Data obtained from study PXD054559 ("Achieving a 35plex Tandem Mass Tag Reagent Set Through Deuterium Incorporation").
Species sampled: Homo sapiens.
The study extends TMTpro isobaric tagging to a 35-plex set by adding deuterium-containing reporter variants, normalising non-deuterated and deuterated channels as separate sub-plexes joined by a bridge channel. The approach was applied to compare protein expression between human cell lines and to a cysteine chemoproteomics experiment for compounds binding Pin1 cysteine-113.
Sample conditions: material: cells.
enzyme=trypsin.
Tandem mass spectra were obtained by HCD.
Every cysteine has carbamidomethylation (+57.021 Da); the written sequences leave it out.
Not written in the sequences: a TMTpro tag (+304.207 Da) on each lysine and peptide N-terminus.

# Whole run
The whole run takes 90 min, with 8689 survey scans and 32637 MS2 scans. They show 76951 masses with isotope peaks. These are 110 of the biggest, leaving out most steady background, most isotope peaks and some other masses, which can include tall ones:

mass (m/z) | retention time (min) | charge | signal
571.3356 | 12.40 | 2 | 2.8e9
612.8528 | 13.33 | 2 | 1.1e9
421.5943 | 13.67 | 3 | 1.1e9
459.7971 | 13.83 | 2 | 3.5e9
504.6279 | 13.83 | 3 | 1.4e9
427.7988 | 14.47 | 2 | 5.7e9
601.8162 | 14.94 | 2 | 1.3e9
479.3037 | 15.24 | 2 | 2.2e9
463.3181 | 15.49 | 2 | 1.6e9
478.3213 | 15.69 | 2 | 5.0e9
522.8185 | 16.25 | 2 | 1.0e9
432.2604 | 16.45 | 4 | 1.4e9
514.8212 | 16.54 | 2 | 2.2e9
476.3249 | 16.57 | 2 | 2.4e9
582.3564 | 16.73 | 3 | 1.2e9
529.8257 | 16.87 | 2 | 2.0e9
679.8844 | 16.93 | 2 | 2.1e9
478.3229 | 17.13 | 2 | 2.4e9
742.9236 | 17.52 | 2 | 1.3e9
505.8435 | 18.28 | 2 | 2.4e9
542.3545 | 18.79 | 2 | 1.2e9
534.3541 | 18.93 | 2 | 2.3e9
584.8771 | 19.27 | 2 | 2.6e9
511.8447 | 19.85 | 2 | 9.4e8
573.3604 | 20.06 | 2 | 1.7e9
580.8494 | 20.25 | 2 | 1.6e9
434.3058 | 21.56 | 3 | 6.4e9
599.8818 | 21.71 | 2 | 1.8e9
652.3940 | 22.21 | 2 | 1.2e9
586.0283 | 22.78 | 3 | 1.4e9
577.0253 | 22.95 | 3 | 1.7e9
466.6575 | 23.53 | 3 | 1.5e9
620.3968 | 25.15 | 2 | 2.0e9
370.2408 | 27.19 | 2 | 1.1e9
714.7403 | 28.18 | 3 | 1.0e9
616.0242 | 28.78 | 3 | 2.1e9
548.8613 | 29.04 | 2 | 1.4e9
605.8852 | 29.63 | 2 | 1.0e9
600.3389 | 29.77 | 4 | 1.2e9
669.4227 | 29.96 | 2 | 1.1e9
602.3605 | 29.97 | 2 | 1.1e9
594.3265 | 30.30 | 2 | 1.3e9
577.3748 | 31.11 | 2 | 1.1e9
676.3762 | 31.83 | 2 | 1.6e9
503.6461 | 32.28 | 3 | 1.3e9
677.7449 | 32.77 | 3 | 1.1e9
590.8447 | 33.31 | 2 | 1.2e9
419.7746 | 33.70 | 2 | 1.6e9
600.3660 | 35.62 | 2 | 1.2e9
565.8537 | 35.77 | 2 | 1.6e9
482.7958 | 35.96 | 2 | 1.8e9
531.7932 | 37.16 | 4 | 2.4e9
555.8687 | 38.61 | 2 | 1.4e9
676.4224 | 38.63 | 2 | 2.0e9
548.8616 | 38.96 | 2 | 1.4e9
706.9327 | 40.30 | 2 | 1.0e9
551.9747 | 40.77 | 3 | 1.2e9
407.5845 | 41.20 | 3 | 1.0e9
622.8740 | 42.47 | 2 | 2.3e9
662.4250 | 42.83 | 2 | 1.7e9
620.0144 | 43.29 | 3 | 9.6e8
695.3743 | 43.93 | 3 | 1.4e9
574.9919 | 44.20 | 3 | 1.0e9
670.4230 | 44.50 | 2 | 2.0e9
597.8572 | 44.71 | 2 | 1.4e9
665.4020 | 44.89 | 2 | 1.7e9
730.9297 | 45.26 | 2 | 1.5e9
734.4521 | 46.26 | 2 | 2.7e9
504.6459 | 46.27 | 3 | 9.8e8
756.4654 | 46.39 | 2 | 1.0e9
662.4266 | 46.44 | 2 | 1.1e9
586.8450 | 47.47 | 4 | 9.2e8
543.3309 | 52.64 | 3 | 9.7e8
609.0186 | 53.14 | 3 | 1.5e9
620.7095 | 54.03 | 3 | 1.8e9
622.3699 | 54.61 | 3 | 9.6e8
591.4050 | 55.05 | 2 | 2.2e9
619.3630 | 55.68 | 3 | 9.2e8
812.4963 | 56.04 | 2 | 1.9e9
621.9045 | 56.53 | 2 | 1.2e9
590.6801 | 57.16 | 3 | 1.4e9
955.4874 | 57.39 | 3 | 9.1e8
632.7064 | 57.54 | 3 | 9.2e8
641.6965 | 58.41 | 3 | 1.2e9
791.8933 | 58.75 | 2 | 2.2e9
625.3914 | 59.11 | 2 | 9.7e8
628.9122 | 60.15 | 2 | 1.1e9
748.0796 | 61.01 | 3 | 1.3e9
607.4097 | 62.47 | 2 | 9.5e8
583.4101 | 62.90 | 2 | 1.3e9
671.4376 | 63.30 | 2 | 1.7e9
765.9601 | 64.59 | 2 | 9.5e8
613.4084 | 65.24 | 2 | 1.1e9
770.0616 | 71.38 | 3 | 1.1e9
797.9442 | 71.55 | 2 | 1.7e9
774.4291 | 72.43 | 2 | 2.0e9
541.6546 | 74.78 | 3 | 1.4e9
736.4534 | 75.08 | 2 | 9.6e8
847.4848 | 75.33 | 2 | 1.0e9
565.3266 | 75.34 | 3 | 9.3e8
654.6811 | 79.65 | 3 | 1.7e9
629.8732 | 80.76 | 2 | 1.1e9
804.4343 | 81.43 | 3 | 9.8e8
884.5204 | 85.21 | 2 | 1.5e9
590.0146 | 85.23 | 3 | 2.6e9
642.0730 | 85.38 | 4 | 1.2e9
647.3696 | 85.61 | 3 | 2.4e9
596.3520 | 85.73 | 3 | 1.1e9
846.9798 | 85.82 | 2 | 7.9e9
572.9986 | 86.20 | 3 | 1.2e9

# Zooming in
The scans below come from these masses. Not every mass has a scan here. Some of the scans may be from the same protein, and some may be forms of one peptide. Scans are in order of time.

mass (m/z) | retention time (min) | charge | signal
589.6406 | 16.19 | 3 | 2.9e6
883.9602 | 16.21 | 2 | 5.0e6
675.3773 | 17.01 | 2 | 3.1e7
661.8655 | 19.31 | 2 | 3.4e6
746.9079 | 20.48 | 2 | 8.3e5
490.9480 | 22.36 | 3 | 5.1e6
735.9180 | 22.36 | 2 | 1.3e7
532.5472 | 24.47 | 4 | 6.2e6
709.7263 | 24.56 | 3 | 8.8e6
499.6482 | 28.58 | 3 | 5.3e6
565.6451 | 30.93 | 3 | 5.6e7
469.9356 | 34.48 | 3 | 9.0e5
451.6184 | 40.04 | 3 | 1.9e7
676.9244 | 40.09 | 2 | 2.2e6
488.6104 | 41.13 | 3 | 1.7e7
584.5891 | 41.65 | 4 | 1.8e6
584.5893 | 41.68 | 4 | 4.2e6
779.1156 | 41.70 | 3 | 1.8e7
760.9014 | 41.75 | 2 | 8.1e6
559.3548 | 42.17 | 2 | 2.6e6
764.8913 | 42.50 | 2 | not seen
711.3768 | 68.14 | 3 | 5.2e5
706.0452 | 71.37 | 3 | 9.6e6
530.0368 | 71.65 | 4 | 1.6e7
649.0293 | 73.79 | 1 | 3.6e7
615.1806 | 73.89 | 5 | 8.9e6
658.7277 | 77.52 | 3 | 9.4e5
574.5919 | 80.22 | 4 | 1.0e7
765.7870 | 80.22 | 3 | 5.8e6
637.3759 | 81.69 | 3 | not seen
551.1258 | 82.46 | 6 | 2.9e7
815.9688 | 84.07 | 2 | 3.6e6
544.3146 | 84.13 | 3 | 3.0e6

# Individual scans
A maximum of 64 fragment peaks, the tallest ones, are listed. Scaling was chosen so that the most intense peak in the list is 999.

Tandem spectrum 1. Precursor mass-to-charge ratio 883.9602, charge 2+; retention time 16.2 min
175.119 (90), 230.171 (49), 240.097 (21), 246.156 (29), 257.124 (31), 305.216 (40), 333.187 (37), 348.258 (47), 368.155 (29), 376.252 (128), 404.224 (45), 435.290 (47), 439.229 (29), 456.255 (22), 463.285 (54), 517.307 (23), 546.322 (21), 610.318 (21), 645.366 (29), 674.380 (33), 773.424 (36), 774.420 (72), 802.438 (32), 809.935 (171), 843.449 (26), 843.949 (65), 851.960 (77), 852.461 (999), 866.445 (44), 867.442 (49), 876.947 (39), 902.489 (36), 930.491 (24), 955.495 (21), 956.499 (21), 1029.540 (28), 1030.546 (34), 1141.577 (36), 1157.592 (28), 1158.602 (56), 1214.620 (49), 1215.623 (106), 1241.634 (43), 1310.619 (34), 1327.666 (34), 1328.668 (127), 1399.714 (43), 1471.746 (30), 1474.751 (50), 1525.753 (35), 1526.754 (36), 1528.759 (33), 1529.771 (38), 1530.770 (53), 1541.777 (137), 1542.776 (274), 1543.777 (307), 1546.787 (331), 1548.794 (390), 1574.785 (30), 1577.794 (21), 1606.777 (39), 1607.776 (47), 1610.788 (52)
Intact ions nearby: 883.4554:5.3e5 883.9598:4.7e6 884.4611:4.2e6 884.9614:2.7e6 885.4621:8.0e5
Proposed sequence: ASM[Oxidation]QQQQQLASAR
Confidence in the match: 90%
Not ruled out: -
Protein: Chromatin target of PRMT1 protein (CHTOP, Q9Y3Y2)
Ion assignments:
175.119	y1
246.156	y2
305.216	intact tag
333.187	y3
348.258	a1
376.252	b1
404.224	y4
435.290	a2
463.285	b2
517.307	y5
546.322	b3-CH4SO
610.318	b3
645.366	y6
674.380	b4-CH4SO
773.424	y7
802.438	b5-CH4SO
851.960	p-CH4SO++
930.491	b6-CH4SO
1029.540	y9
1030.546	y9 M+1
1157.592	y10
1327.666	y12-CH4SO
1574.785	b12-H2O

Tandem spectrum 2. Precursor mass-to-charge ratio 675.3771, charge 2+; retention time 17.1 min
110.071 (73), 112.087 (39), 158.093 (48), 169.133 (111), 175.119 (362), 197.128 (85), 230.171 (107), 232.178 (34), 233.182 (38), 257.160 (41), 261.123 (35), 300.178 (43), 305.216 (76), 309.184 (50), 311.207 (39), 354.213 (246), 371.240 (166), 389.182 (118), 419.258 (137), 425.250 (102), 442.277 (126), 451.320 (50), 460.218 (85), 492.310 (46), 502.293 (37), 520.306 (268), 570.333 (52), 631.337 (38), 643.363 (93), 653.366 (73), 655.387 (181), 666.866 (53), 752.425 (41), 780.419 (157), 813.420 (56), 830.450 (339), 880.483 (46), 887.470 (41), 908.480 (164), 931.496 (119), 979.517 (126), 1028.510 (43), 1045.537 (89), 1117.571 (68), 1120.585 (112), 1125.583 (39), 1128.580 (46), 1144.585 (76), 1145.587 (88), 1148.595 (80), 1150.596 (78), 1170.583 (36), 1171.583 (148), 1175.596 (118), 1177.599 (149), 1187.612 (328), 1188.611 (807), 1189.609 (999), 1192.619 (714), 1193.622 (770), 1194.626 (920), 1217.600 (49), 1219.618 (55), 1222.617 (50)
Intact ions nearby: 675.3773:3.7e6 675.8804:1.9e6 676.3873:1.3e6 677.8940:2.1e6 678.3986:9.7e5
Proposed sequence: NTPYQAPVR
Confidence in the match: 99%
Not ruled out: -
Protein: Nuclear pore complex protein Nup153 (NUP153, P49790)
Ion assignments:
112.087	immonium R-NH3
158.093	y1-NH3
175.119	y1
257.160	y2-NH3
305.216	intact tag
354.213	y3-NH3
371.240	y3
389.182	int PYQ
419.258	b1
425.250	y4-NH3
442.277	y4
460.218	int PYQA
492.310	a2
502.293	b2-H2O
520.306	b2
570.333	y5
666.866	p-NH3++
752.425	a4
780.419	b4
813.420	y7-NH3
830.450	y7
880.483	a5
908.480	b5
931.496	y8
979.517	b6

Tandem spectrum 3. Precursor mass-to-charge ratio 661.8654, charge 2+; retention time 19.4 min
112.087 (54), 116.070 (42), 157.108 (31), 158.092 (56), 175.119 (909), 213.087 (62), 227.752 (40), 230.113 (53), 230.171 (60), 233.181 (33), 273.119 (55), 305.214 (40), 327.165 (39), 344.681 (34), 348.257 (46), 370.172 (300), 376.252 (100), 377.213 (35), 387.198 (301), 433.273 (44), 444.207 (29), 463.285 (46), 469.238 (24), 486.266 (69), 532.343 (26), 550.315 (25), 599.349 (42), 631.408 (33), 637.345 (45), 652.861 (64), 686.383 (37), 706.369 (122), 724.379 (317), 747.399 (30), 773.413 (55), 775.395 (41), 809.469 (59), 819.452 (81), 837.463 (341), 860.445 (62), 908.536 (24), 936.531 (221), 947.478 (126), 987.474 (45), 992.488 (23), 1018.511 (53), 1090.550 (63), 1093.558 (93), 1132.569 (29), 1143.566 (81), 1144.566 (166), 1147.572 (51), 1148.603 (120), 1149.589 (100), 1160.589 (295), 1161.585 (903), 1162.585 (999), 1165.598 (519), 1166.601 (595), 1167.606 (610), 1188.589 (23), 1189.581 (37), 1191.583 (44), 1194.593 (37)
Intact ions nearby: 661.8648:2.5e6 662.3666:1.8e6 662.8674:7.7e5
Proposed sequence: ASSSSLVPDR
Confidence in the match: 99%
Not ruled out: -
Protein: Solute carrier family 35 member B1 (SLC35B1, P78383)
Ion assignments:
112.087	immonium R-NH3
157.108	y1-H2O
158.092	y1-NH3
175.119	y1
273.119	y2-NH3
305.214	intact tag
348.257	a1
370.172	y3-NH3
376.252	b1
387.198	y3
463.285	b2
469.238	y4-NH3
486.266	y4
550.315	b3
599.349	y5
637.345	b4
652.861	p-H2O++
686.383	y6
706.369	b5-H2O
724.379	b5
773.413	y7
809.469	a6
819.452	b6-H2O
837.463	b6
860.445	y8
908.536	a7
936.531	b7
947.478	y9
1148.603	b9

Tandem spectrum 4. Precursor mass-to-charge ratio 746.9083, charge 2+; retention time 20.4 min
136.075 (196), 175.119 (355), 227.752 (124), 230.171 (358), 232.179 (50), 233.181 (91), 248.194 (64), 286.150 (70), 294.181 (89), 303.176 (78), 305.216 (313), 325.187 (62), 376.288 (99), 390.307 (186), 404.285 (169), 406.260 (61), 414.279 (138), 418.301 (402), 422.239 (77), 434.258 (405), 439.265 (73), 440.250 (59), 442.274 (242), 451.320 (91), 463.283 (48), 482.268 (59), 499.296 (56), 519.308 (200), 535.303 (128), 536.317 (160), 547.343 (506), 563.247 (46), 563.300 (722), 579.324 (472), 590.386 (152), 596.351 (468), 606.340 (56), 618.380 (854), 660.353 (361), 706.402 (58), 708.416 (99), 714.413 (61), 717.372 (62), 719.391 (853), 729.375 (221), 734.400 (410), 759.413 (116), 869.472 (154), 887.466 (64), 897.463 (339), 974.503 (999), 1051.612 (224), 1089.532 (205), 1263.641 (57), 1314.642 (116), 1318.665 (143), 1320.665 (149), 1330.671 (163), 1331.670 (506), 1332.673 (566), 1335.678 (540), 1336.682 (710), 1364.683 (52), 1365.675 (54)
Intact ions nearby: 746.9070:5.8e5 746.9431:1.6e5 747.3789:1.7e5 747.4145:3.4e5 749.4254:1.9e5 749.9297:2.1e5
Proposed sequence: VDSQYPPVQR
Confidence in the match: 99%
Not ruled out: -
Protein: Nuclear pore complex protein Nup153 (NUP153, P49790)
Ion assignments:
136.075	immonium Y
175.119	y1
286.150	y2-NH3
294.181	int PPV
303.176	y2
305.216	intact tag
325.187	int PVQ
376.288	a1
404.285	b1
422.239	int PPVQ
482.268	y4-NH3
499.296	y4
519.308	b2
579.324	y5-NH3
596.351	y5
606.340	b3
706.402	a4
717.372	b4-NH3
734.400	b4
759.413	y6
869.472	a5
887.466	y7
897.463	b5
974.503	y8
1089.532	y9

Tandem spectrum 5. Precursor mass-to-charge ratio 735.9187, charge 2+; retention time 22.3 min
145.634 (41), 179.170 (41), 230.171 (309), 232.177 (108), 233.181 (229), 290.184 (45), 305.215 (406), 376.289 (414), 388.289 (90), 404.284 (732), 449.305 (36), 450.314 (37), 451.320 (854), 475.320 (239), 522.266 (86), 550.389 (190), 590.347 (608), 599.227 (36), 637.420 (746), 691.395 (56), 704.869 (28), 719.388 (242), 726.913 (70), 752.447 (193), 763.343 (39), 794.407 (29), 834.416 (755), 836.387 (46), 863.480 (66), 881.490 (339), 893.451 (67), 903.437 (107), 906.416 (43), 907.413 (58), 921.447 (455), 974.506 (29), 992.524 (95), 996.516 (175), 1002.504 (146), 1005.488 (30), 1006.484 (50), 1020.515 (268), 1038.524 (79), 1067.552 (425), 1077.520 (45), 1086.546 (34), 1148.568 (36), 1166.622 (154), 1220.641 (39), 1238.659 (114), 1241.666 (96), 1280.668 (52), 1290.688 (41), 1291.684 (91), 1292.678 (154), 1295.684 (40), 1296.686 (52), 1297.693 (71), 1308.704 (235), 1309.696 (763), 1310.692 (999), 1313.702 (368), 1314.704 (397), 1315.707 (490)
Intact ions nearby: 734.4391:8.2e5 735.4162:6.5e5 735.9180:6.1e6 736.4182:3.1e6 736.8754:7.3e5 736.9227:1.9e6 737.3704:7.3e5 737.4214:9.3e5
Proposed sequence: VADEDSVK
Confidence in the match: 99%
Not ruled out: -
Protein: Isoform 5 of Terminal nucleotidyltransferase 4B (TENT4B, Q8NDF8-5) (or a close relative)
Ion assignments:
305.215	intact tag
376.289	a1
404.284	b1
451.320	y1
475.320	b2
550.389	y2
590.347	b3
637.420	y3
691.395	a4
719.388	b4
726.913	p-H2O++
752.447	y4
834.416	b5
863.480	y5-H2O
881.490	y5
893.451	a6
903.437	b6-H2O
921.447	b6
992.524	a7
996.516	y6
1002.504	b7-H2O
1020.515	b7
1067.552	y7

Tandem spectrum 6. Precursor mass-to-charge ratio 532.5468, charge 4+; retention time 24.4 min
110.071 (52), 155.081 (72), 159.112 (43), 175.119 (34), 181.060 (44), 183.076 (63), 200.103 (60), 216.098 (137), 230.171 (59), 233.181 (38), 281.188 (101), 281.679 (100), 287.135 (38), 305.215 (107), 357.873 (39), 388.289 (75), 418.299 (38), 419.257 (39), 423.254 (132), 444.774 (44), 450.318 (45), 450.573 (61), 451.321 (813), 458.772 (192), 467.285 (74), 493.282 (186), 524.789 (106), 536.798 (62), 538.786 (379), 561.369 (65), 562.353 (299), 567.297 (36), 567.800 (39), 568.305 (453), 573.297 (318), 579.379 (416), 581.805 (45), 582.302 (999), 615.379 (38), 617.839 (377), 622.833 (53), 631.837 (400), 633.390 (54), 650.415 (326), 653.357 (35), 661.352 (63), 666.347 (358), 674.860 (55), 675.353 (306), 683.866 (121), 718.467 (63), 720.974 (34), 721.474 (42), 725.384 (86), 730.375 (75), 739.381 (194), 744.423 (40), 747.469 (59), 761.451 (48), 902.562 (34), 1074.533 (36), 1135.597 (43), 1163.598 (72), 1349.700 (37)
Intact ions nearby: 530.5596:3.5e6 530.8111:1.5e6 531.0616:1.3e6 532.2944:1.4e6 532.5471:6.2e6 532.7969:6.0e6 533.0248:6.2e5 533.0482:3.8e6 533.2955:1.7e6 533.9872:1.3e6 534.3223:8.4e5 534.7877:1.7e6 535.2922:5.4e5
Proposed sequence: MRPGVACSVSQAQK
Confidence in the match: 99%
Not ruled out: -
Protein: Large ribosomal subunit protein uL6 (RPL9, P32969)
Ion assignments:
155.081	int PG
200.103	int QA
216.098	int SQ
281.679	y2-NH3++
287.135	int SQA
305.215	intact tag
423.254	b5++
451.321	y1
458.772	b6++
538.786	b7++
561.369	y2-H2O
562.353	y2-NH3
573.297	b8-H2O++
579.379	y2
582.302	b8++
622.833	b9-H2O++
631.837	b9++
633.390	y3-NH3
650.415	y3
666.347	b10-H2O++
675.353	b10++
730.375	b11-H2O++
739.381	b11++
761.451	y4-NH3
1135.597	a8
1163.598	b8
1349.700	b10

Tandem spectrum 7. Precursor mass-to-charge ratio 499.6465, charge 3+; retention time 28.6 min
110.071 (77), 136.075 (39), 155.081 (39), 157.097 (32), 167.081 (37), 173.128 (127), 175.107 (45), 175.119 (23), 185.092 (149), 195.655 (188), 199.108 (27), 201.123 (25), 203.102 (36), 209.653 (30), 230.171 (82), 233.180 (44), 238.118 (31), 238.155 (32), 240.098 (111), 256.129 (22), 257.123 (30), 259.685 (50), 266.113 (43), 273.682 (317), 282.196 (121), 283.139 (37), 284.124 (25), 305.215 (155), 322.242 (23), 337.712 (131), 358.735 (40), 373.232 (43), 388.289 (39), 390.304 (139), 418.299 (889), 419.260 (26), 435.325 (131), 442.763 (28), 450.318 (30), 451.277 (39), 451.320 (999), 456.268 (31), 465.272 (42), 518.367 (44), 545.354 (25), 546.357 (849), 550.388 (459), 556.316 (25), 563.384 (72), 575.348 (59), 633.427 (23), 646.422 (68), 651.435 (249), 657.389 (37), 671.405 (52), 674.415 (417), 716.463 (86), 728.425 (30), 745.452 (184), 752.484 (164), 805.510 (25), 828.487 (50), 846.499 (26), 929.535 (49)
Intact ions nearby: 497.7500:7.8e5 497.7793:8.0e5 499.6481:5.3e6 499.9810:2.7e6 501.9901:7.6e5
Proposed sequence: IQQATTVK
Confidence in the match: 99%
Not ruled out: -
Protein: Large ribosomal subunit protein uL6 (RPL9, P32969)
Ion assignments:
173.128	int TV-CO
175.107	int TT-CO
185.092	int TT-H2O
201.123	int TV
203.102	int TT
257.123	int QQ
305.215	intact tag
390.304	a1
418.299	b1
451.320	y1
518.367	a2
546.357	b2
550.388	y2
633.427	y3-H2O
646.422	a3
651.435	y3
657.389	b3-NH3
674.415	b3
728.425	b4-NH3
745.452	b4
752.484	y4
805.510	y5-H2O
828.487	b5-H2O
846.499	b5
929.535	b6-H2O

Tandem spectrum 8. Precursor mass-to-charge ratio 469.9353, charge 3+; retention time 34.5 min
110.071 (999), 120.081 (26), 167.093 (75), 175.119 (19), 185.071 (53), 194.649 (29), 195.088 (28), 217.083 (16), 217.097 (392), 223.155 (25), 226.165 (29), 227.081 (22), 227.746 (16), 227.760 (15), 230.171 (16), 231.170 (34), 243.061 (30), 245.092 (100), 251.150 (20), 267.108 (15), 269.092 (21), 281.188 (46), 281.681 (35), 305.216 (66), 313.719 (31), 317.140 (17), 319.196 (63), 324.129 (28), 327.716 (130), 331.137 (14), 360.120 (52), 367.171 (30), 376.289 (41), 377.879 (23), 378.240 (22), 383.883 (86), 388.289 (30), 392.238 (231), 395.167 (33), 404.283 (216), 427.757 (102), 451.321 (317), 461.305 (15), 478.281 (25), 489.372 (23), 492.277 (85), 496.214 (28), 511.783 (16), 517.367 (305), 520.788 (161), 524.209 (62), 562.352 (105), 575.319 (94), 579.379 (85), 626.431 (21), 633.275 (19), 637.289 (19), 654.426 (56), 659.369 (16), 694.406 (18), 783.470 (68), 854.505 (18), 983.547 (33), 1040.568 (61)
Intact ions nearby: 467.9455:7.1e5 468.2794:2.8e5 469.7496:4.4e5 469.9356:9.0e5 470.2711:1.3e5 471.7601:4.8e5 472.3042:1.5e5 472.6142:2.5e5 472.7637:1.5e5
Proposed sequence: VLHEAEGHIV
Confidence in the match: 99%
Not ruled out: -
Protein: Small nuclear ribonucleoprotein Sm D3 (SNRPD3, P62318)
Ion assignments:
110.071	immonium H
167.093	int GH-CO
195.088	int GH
223.155	int LH-CO
231.170	y2
251.150	int LH
267.108	int HE
305.216	intact tag
324.129	int EGH
327.716	b3++
376.289	a1
392.238	b4++
395.167	int AEGH
404.283	b1
427.757	b5++
489.372	a2
492.277	b6++
511.783	b7-H2O++
517.367	b2
520.788	b7++
626.431	a3
654.426	b3
783.470	b4
854.505	b5
983.547	b6
1040.568	b7

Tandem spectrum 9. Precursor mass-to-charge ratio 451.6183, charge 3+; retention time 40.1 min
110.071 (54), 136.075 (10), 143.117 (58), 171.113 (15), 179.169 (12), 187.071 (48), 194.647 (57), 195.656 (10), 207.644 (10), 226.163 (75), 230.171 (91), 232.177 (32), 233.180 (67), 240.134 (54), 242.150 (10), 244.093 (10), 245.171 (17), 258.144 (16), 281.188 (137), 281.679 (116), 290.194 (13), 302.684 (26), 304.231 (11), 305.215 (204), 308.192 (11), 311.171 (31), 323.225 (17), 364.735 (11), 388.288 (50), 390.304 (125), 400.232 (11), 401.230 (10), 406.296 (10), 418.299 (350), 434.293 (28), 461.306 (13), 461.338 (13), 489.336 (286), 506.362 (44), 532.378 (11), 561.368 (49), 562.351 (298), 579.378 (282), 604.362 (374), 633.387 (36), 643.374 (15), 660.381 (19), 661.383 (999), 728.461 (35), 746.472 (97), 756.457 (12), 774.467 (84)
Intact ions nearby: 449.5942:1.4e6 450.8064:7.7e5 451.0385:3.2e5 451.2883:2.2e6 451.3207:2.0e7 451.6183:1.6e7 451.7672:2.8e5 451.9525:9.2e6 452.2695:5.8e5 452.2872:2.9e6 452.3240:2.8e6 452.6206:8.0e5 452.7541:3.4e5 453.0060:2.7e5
Proposed sequence: LADGLQK
Confidence in the match: 99%
Not ruled out: -
Protein: Junction plakoglobin (JUP, P14923)
Ion assignments:
143.117	int GL-CO
171.113	int GL
187.071	int AD
226.163	y1++
242.150	int LQ
244.093	int ADG
281.679	y2-NH3++
290.194	y2++
305.215	intact tag
390.304	a1
418.299	b1
434.293	y1-NH3
461.338	a2
489.336	b2
561.368	y2-H2O
562.351	y2-NH3
579.378	y2
604.362	b3
633.387	a4
643.374	b4-H2O
661.383	b4
746.472	a5
756.457	b5-H2O
774.467	b5

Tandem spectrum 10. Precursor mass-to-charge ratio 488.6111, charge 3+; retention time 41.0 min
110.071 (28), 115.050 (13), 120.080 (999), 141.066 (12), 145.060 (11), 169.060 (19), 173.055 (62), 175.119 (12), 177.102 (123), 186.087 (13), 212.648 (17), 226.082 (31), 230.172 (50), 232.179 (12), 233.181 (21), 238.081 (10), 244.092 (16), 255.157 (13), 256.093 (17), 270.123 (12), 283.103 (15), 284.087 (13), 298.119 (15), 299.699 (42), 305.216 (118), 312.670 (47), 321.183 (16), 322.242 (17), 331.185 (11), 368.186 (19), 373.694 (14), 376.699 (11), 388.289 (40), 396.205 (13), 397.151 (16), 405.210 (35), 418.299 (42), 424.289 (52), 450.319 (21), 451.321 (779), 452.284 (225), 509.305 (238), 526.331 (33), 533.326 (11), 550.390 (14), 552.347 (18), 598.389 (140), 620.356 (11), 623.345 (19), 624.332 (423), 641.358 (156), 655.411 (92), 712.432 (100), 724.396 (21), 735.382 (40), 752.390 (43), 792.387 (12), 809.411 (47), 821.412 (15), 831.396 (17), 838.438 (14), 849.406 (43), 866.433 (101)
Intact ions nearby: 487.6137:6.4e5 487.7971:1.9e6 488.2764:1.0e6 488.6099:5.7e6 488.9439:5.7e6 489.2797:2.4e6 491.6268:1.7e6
Proposed sequence: FGDQGGFK
Confidence in the match: 99%
Not ruled out: -
Protein: Nuclear pore complex protein Nup153 (NUP153, P49790)
Ion assignments:
115.050	int GG
120.080	immonium F
145.060	int GD-CO
173.055	int GD
186.087	int QG
244.092	int DQ
299.699	y2++
305.216	intact tag
424.289	a1
451.321	y1
452.284	b1
509.305	b2
598.389	y2
624.332	b3
655.411	y3
712.432	y4
724.396	a4
752.390	b4
792.387	b5-NH3
809.411	b5
838.438	a6
849.406	b6-NH3
866.433	b6

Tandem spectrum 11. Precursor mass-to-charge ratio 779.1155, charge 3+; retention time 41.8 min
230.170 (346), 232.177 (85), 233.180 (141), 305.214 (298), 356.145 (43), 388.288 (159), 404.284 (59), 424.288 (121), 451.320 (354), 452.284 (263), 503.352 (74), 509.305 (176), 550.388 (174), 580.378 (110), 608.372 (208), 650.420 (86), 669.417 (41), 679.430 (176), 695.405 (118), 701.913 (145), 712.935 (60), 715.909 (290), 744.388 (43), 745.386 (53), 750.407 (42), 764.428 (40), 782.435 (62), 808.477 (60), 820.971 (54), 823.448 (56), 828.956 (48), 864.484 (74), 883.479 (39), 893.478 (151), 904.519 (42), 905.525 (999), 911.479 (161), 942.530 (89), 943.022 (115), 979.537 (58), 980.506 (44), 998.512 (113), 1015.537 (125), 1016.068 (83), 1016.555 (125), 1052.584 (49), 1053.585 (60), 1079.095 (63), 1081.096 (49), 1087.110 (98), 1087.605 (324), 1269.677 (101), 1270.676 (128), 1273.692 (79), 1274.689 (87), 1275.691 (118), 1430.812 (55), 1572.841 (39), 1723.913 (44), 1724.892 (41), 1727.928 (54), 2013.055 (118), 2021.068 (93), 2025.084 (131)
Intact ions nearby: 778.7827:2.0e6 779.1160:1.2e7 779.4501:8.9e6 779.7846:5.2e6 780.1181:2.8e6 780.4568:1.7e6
Proposed sequence: FGVSSESKPEEVK
Confidence in the match: 99%
Not ruled out: -
Protein: Nuclear pore complex protein Nup153 (NUP153, P49790)
Ion assignments:
305.214	intact tag
356.145	int PEE
424.288	a1
451.320	y1
452.284	b1
509.305	b2
550.388	y2
580.378	a3
608.372	b3
669.417	y6++
679.430	y3
695.405	b4
712.935	y7++
715.909	b8++
782.435	b5
808.477	y4
820.971	y9++
828.956	b10++
864.484	y10++
883.479	a6
893.478	b11++
905.525	y5
911.479	b6
942.530	y12++
980.506	b7-H2O
998.512	b7
1430.812	b8

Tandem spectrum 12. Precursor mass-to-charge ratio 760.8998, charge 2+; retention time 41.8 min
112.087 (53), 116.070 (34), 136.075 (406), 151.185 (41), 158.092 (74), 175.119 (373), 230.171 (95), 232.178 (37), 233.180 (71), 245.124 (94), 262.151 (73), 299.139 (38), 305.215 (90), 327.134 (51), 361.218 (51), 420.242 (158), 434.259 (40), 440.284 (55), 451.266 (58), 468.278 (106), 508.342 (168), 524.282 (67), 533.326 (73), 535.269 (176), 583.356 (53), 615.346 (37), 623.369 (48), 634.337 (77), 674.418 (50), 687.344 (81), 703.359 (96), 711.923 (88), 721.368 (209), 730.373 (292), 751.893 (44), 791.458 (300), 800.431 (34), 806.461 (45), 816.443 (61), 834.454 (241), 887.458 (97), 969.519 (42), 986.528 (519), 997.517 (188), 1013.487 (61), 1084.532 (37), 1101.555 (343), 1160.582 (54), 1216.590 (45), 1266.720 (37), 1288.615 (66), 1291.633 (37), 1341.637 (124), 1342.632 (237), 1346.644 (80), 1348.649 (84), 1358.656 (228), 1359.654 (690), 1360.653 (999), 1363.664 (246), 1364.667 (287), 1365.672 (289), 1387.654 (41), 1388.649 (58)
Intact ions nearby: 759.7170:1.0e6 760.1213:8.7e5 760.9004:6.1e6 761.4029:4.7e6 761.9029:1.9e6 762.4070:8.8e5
Proposed sequence: DDVSIYYVSR
Confidence in the match: 99%
Not ruled out: -
Protein: Long-chain fatty acid transport protein 2 (SLC27A2, O14975)
Ion assignments:
112.087	immonium R-NH3
136.075	immonium Y
158.092	y1-NH3
175.119	y1
245.124	y2-NH3
262.151	y2
305.215	intact tag
361.218	y3
420.242	b1
524.282	y4
535.269	b2
634.337	b3
687.344	y5
703.359	b4-H2O
721.368	b4
751.893	p-H2O++
800.431	y6
806.461	a5
816.443	b5-H2O
834.454	b5
887.458	y7
969.519	a6
986.528	y8
997.517	b6
1084.532	y9-NH3
1101.555	y9
1160.582	b7

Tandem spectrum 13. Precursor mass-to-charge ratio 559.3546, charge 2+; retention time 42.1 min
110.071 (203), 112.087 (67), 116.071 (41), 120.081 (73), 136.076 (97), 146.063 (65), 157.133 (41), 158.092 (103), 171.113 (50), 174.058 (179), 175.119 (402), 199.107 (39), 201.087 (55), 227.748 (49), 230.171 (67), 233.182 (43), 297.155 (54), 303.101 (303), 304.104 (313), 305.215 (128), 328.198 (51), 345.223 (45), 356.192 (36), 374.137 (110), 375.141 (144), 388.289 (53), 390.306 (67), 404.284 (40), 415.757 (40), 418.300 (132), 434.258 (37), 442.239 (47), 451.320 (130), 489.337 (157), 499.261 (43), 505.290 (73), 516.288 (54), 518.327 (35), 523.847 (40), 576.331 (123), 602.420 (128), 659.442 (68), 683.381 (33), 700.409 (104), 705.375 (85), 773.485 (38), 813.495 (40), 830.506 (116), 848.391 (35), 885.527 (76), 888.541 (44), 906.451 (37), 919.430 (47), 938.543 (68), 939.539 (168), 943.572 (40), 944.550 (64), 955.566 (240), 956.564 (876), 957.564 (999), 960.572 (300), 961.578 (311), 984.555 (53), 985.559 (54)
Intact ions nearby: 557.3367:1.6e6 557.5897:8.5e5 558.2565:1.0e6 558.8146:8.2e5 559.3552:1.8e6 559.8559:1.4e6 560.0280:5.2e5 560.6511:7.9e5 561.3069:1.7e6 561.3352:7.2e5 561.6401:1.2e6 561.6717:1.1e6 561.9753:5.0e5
Proposed sequence: LALGNGLR
Confidence in the match: 65%
Not ruled out: LAIGNGIR - 35%
Protein: Long-chain fatty acid transport protein 2 (SLC27A2, O14975) (or a close relative)
Ion assignments for the first candidate:
112.087	immonium R-NH3
158.092	y1-NH3
175.119	y1
305.215	intact tag
328.198	y3-NH3
345.223	y3
356.192	int ALGN
390.306	a1
418.300	b1
442.239	y4-NH3
489.337	b2
499.261	y5-NH3
516.288	y5
602.420	b3
659.442	b4
683.381	y7-NH3
700.409	y7
773.485	b5
830.506	b6

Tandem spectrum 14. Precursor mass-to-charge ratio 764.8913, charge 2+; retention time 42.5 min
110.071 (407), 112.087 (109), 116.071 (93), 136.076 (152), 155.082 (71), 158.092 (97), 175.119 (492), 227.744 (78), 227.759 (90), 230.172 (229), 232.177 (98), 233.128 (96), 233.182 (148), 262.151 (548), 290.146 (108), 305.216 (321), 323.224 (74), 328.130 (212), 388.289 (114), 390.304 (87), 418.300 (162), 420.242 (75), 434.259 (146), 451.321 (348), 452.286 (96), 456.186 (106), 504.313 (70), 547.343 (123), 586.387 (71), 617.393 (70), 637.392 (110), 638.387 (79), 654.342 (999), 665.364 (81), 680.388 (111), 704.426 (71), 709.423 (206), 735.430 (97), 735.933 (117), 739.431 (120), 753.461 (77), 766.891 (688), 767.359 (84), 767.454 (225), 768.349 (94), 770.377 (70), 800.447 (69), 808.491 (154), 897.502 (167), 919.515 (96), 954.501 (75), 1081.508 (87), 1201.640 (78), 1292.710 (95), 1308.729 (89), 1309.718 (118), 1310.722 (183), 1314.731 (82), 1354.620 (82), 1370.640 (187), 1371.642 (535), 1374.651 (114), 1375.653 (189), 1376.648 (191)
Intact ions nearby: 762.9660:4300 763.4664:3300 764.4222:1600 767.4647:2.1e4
Proposed sequence: unidentified

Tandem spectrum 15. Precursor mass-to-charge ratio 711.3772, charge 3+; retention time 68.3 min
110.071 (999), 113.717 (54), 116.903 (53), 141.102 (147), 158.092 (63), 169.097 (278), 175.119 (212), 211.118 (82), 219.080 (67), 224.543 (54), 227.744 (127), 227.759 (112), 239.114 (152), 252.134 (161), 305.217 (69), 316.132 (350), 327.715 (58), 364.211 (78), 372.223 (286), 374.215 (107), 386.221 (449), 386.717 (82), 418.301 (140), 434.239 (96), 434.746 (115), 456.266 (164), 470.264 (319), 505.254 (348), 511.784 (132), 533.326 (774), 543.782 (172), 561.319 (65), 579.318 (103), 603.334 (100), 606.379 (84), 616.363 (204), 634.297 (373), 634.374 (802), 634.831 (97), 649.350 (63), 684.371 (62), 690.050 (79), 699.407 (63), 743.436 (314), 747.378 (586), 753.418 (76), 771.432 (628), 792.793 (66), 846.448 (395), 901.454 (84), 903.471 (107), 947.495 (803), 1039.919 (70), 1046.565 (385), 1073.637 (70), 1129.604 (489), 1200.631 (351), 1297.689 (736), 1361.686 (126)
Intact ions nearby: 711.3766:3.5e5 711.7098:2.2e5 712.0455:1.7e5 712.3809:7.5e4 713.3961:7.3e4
Proposed sequence: LDTHPAM[Oxidation]VTVLEMGAAR
Confidence in the match: 99%
Not ruled out: -
Protein: Heat shock protein 75 kDa, mitochondrial (TRAP1, Q12931)
Ion assignments:
110.071	immonium H
141.102	int PA-CO
158.092	y1-NH3
169.097	int PA
175.119	y1
211.118	int TH-CO
219.080	int AM[Oxidation]
239.114	int TH
316.132	int PAM[Oxidation]
374.215	y4
386.221	b4++
418.301	b1
434.746	b5++
470.264	b6++
505.254	y5
533.326	b2
543.782	b7++
606.379	a3
616.363	b3-H2O
634.297	y6
634.374	b3
634.831	b9-H2O++
684.371	b10-H2O++
743.436	a4
747.378	y7
753.418	b4-H2O
771.432	b4
846.448	y8
947.495	y9
1046.565	y10
1129.604	y11-CH4SO
1297.689	y13-CH4SO
1361.686	y13

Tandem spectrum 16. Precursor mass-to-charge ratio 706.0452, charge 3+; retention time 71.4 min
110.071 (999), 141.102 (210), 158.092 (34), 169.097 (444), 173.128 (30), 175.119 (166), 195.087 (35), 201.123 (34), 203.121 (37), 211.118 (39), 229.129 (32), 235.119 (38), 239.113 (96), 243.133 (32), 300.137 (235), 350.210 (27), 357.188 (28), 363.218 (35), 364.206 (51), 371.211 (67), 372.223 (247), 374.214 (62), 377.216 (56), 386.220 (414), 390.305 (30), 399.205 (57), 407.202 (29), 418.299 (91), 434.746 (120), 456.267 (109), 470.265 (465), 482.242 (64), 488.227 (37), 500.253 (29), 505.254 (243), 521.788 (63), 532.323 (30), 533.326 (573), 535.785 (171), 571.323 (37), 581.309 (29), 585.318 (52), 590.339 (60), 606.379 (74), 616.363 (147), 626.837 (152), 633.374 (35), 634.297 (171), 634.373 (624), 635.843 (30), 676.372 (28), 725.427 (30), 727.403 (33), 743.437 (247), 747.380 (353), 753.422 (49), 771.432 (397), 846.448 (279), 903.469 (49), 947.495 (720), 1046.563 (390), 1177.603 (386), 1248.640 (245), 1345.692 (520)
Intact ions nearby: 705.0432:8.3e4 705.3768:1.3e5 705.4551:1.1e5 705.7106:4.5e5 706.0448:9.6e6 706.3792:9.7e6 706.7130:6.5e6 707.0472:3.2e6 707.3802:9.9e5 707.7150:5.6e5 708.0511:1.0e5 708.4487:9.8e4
Against scan 15, the neutral mass is about 16.00 Da lighter. Shared peaks include scan 15's y1, y4, y5, y6, y7, y8, y9 and y10. Moved by the same mass, divided by the ion's charge: scan 15's b7++ to 535.785, y13 to 1345.692.
Proposed sequence: LDTHPAMVTVLEMGAAR
Confidence in the match: 99%
Not ruled out: -
Protein: Heat shock protein 75 kDa, mitochondrial (TRAP1, Q12931)
Ion assignments:
110.071	immonium H
141.102	int PA-CO
158.092	y1-NH3
169.097	int PA
173.128	int VT-CO
175.119	y1
201.123	int VT
211.118	int TH-CO
229.129	y2-NH3
235.119	int HP
239.113	int TH
243.133	int LE
300.137	int PAM
357.188	y4-NH3
374.214	y4
377.216	b4-H2O++
386.220	b4++
390.305	a1
399.205	int PAMV
407.202	int THPA
418.299	b1
434.746	b5++
470.265	b6++
488.227	y5-NH3
500.253	int PAMVT
505.254	y5
533.326	b2
535.785	b7++
585.318	b8++
606.379	a3
616.363	b3-H2O
626.837	b9-H2O++
634.297	y6
634.373	b3
635.843	b9++
676.372	b10-H2O++
743.437	a4
747.380	y7
753.422	b4-H2O
771.432	b4
846.448	y8
947.495	y9
1046.563	y10
1177.603	y11
1248.640	y12
1345.692	y13

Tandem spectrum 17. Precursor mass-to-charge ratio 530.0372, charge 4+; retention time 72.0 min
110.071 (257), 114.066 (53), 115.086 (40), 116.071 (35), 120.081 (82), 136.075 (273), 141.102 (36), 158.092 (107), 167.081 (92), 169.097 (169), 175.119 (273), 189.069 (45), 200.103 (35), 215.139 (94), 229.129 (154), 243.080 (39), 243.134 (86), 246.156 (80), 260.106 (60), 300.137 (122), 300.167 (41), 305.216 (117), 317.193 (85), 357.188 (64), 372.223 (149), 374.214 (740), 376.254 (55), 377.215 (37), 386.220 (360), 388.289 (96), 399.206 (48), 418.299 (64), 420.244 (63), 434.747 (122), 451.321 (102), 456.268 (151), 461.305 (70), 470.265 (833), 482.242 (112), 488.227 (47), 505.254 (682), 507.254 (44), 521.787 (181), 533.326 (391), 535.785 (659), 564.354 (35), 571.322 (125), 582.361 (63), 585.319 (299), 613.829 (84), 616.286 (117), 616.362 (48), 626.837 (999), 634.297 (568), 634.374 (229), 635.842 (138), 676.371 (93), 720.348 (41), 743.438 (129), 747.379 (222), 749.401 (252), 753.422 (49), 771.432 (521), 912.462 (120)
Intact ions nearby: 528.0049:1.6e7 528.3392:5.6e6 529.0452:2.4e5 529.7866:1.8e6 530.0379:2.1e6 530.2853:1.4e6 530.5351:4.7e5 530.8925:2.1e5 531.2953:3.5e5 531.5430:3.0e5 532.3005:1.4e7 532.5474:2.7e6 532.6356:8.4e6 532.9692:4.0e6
Proposed sequence: LDTHPAMVTVLEMGAAR via the M+1 peak
Confidence in the match: 99%
Not ruled out: -
Protein: Heat shock protein 75 kDa, mitochondrial (TRAP1, Q12931)
Ion assignments:
110.071	immonium H
141.102	int PA-CO
158.092	y1-NH3
169.097	int PA
175.119	y1
189.069	int MG
200.103	int GAA
215.139	int LE-CO
229.129	y2-NH3
243.134	int LE
246.156	y2
260.106	int MGA
300.137	int PAM
300.167	y3-NH3
305.216	intact tag
317.193	y3
357.188	y4-NH3
374.214	y4
377.215	b4-H2O++
386.220	b4++
399.206	int PAMV
418.299	b1
434.747	b5++
470.265	b6++
488.227	y5-NH3
505.254	y5
533.326	b2
535.785	b7++
585.319	b8++
616.286	y6-H2O
616.362	b3-H2O
626.837	b9-H2O++
634.297	y6
634.374	b3
635.842	b9++
676.371	b10-H2O++
743.438	a4
747.379	y7
753.422	b4-H2O
771.432	b4

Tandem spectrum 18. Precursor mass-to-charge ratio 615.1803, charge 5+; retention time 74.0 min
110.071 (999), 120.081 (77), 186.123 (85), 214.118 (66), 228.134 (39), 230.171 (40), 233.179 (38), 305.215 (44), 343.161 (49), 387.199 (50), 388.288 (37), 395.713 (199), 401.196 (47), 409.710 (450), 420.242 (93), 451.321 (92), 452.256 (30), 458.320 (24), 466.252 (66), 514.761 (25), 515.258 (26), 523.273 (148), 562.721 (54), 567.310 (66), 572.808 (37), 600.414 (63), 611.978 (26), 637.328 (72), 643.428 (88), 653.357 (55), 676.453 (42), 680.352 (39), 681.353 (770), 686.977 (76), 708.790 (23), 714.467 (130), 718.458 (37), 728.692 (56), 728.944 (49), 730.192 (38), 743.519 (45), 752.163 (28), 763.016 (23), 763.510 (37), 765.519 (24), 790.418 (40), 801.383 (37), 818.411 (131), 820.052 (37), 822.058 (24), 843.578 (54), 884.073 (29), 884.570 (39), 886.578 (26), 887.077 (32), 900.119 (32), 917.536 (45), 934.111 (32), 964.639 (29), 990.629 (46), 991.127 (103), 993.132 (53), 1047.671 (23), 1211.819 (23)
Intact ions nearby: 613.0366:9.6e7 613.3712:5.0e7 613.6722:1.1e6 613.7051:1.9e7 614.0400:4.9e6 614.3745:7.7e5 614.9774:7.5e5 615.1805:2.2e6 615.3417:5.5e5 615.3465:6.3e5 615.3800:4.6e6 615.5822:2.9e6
Proposed sequence: DFNHINVELSLLGKKK
Confidence in the match: 99%
Not ruled out: -
Protein: Large ribosomal subunit protein uL6 (RPL9, P32969)
Ion assignments:
110.071	immonium H
120.081	immonium F
186.123	int NV-CO
214.118	int NV
228.134	int IN
305.215	intact tag
343.161	int NVE
401.196	b4-NH3++
409.710	b4++
420.242	b1
451.321	y1
458.320	y4+++
466.252	b5++
514.761	b6-NH3++
515.258	b6-NH3++ M+1
523.273	b6++
562.721	y7+++
567.310	b2
572.808	b7++
600.414	y8+++
637.328	b8++
643.428	y9+++
653.357	a3
676.453	y10+++
681.353	b3
686.977	y4++
714.467	y11+++
743.519	y5++
752.163	y12+++
790.418	a4
801.383	b4-NH3
818.411	b4
843.578	y7++
900.119	y8++
964.639	y9++

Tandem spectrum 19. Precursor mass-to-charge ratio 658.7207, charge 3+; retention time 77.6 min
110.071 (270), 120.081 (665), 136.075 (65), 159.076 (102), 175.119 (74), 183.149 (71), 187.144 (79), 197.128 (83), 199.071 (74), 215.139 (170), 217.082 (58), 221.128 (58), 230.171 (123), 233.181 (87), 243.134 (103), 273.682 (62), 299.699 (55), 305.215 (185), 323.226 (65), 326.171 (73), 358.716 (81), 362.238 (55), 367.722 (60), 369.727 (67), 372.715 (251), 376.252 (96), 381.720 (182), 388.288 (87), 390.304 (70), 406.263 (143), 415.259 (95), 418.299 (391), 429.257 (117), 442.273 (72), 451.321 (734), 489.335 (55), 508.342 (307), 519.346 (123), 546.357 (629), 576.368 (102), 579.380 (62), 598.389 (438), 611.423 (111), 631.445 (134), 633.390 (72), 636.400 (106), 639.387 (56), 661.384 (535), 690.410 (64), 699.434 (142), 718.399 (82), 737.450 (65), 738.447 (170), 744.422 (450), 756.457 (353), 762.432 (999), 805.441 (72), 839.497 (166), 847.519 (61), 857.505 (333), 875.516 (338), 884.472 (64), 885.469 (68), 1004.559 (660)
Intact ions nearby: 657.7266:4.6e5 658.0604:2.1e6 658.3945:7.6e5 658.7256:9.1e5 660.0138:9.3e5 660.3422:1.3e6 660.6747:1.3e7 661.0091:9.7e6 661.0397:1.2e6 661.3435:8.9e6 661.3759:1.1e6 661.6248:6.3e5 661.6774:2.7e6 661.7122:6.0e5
Proposed sequence: IQDTIEITGTFK
Confidence in the match: 99%
Not ruled out: -
Protein: Long-chain fatty acid transport protein 2 (SLC27A2, O14975)
Ion assignments:
120.081	immonium F
159.076	int TG
187.144	int TI-CO
197.128	int TI-H2O
199.071	int DT-H2O
215.139	int TI
217.082	int DT
243.134	int IE
299.699	y2++
305.215	intact tag
369.727	y4-H2O++
390.304	a1
418.299	b1
429.257	y5++
451.321	y1
546.357	b2
598.389	y2
633.390	a3
661.384	b3
699.434	y3
738.447	y4-H2O
744.422	b4-H2O
756.457	y4
762.432	b4
839.497	y5-H2O
847.519	a5
857.505	y5
875.516	b5
1004.559	b6

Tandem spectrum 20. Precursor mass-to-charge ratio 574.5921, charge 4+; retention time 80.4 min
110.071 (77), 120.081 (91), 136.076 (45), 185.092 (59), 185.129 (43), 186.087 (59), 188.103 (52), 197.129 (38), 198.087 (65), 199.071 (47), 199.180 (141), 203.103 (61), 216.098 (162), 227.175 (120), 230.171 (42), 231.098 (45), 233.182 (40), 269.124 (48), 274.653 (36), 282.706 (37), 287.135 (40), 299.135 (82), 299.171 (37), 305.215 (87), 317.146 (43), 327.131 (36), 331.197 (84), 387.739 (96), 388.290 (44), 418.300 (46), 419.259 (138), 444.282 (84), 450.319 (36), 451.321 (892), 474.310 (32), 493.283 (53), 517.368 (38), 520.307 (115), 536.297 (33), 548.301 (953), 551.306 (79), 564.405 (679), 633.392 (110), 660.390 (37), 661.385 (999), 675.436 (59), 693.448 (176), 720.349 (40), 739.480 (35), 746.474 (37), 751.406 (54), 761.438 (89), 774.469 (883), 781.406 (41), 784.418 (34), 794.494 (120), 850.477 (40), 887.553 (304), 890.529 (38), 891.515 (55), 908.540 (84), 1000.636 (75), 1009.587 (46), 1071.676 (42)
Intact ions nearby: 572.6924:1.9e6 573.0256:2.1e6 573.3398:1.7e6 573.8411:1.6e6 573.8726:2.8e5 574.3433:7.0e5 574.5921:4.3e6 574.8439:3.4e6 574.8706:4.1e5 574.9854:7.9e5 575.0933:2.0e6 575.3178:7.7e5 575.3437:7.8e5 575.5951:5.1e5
Proposed sequence: NEIIILANTTNTELK
Confidence in the match: 99%
Not ruled out: -
Protein: Twinfilin-1 (TWF1, Q12792)
Ion assignments:
185.092	int TT-H2O
185.129	int LA
186.087	int AN
188.103	int NT-CO
198.087	int NT-H2O
199.180	int II-CO
203.103	int TT
216.098	int NT
227.175	int II
231.098	int TE
269.124	int ANT-H2O
282.706	y2++
287.135	int ANT
299.135	int NTT-H2O
299.171	int LAN
305.215	intact tag
317.146	int NTT
419.259	b1
451.321	y1
520.307	a2
548.301	b2
564.405	y2
633.392	a3
661.385	b3
675.436	y3-H2O
693.448	y3
746.474	a4
774.469	b4
794.494	y4
887.553	b5
890.529	y5-H2O
891.515	y5-NH3
908.540	y5
1000.636	b6
1009.587	y6
1071.676	b7

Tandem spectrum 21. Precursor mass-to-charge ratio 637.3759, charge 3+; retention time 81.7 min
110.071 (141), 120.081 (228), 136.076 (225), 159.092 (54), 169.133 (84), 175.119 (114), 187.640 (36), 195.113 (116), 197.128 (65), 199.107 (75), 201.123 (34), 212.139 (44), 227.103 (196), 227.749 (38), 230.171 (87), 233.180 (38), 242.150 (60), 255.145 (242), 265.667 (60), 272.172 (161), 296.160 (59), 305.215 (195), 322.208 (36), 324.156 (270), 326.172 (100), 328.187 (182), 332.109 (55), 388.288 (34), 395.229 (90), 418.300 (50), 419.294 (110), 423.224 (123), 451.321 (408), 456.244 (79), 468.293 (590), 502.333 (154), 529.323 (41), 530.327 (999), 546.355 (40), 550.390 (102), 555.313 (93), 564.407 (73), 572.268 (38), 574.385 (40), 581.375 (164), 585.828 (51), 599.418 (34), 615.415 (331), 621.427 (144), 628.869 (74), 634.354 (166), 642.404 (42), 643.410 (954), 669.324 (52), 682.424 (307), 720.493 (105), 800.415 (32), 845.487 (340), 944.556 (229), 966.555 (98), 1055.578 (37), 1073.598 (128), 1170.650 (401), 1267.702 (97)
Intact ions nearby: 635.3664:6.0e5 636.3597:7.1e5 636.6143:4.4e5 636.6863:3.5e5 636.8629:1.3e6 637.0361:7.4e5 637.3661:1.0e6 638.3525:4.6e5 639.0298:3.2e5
Proposed sequence: PQLPPEVYTIPVPR
Confidence in the match: 90%
Not ruled out: -
Ion assignments:
136.076	immonium Y
169.133	int PV-CO
175.119	y1
195.113	int PP
197.128	int PV
199.107	int PE-CO
227.103	int PE
242.150	int QL
255.145	y2-NH3
272.172	y2
305.215	intact tag
324.156	int PPE
326.172	int PEV
423.224	int PPEV
468.293	y4
502.333	a2
530.327	b2
581.375	y5
585.828	y10++
615.415	a3
634.354	y11++
643.410	b3
682.424	y6
845.487	y7
944.556	y8
966.555	b6
1055.578	y9-H2O
1073.598	y9
1170.650	y10
1267.702	y11

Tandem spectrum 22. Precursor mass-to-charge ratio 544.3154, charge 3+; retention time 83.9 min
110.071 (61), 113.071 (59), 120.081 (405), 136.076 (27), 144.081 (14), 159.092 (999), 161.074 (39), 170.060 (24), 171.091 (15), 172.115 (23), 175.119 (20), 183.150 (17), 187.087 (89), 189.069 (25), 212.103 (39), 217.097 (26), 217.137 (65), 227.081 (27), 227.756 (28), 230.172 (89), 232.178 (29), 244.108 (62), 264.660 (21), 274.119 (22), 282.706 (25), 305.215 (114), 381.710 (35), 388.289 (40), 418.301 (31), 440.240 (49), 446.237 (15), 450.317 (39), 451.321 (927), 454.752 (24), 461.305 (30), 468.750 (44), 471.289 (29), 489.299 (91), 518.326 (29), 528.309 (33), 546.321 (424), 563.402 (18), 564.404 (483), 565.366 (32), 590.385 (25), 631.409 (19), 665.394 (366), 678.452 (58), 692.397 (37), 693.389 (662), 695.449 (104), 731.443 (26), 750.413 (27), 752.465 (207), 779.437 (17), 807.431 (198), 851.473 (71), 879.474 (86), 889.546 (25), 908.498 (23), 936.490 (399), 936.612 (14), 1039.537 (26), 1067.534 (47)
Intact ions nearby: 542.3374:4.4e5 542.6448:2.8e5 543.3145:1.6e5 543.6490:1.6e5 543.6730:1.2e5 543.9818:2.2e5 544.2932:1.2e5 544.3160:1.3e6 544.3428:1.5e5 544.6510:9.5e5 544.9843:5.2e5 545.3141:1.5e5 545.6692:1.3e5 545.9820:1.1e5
Proposed sequence: PSGFWGMIK
Confidence in the match: 99%
Not ruled out: -
Protein: Golgi pH regulator A (GPR89A, B7ZAQ6)
Ion assignments:
120.081	immonium F
159.092	immonium W
161.074	int GM-CO
189.069	int GM
244.108	int WG
282.706	y2++
305.215	intact tag
451.321	y1
461.305	a2
471.289	b2-H2O
489.299	b2
518.326	a3
528.309	b3-H2O
546.321	b3
564.404	y2
665.394	a4
693.389	b4
695.449	y3
752.465	y4
851.473	a5
879.474	b5
908.498	a6
936.490	b6
1039.537	a7
1067.534	b7

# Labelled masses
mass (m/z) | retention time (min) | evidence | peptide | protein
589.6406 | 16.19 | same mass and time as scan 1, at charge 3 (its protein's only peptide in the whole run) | ASM[Oxidation]QQQQQLASAR | CHTOP (rests on one peptide)
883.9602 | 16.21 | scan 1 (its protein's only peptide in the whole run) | ASM[Oxidation]QQQQQLASAR | CHTOP (rests on one peptide)
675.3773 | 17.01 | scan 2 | NTPYQAPVR | NUP153
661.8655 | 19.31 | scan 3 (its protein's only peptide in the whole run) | ASSSSLVPDR | SLC35B1 (rests on one peptide)
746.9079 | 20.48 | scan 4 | VDSQYPPVQR | NUP153
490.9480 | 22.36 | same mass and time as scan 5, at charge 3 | VADEDSVK | TENT4B (or a close relative)
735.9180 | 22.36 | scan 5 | VADEDSVK | TENT4B (or a close relative)
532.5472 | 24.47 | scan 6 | MRPGVACSVSQAQK | RPL9
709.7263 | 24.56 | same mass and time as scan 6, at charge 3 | MRPGVACSVSQAQK | RPL9
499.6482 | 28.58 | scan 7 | IQQATTVK | RPL9
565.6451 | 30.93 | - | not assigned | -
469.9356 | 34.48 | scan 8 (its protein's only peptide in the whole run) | VLHEAEGHIV | SNRPD3 (rests on one peptide)
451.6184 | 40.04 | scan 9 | LADGLQK | JUP
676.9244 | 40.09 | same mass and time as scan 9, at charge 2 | LADGLQK | JUP
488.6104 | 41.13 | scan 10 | FGDQGGFK | NUP153
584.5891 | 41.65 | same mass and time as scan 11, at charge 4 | FGVSSESKPEEVK | NUP153
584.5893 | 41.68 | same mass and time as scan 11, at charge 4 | FGVSSESKPEEVK | NUP153
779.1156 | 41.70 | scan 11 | FGVSSESKPEEVK | NUP153
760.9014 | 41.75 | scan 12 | DDVSIYYVSR | SLC27A2
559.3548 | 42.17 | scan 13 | LALGNGLR (I or L uncertain) | SLC27A2 (or a close relative)
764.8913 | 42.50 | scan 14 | not assigned | -
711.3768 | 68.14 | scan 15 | LDTHPAM[Oxidation]VTVLEMGAAR | TRAP1
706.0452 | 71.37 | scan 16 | LDTHPAMVTVLEMGAAR | TRAP1
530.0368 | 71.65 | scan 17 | LDTHPAMVTVLEMGAAR via the M+1 peak | TRAP1
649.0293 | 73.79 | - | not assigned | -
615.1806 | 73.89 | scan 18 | DFNHINVELSLLGKKK | RPL9
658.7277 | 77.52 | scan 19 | IQDTIEITGTFK | SLC27A2
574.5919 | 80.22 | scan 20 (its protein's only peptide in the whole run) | NEIIILANTTNTELK | TWF1 (rests on one peptide)
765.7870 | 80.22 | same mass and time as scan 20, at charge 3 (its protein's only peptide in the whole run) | NEIIILANTTNTELK | TWF1 (rests on one peptide)
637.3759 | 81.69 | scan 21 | PQLPPEVYTIPVPR | -
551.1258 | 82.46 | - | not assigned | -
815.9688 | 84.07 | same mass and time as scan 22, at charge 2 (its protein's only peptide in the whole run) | PSGFWGMIK | GPR89A (rests on one peptide)
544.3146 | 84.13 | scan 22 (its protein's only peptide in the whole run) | PSGFWGMIK | GPR89A (rests on one peptide)

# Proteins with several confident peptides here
- Scans 2, 4, 10 and 11: 4 peptides of Nuclear pore complex protein Nup153 (NUP153, P49790). These scans cover residues 280-288, 357-366, 926-933 and 961-973 of its 1475 residues.
- Scans 6, 7 and 18: 3 peptides of Large ribosomal subunit protein uL6 (RPL9, P32969). These scans cover residues 37-52, 128-141 and 161-168 of its 192 residues.
- Scans 12, 13 and 19: 3 peptides of Long-chain fatty acid transport protein 2 (SLC27A2, O14975). These scans cover residues 175-184, 335-342 and 561-572 of its 620 residues. 1 of the peptides could also come from a close relative.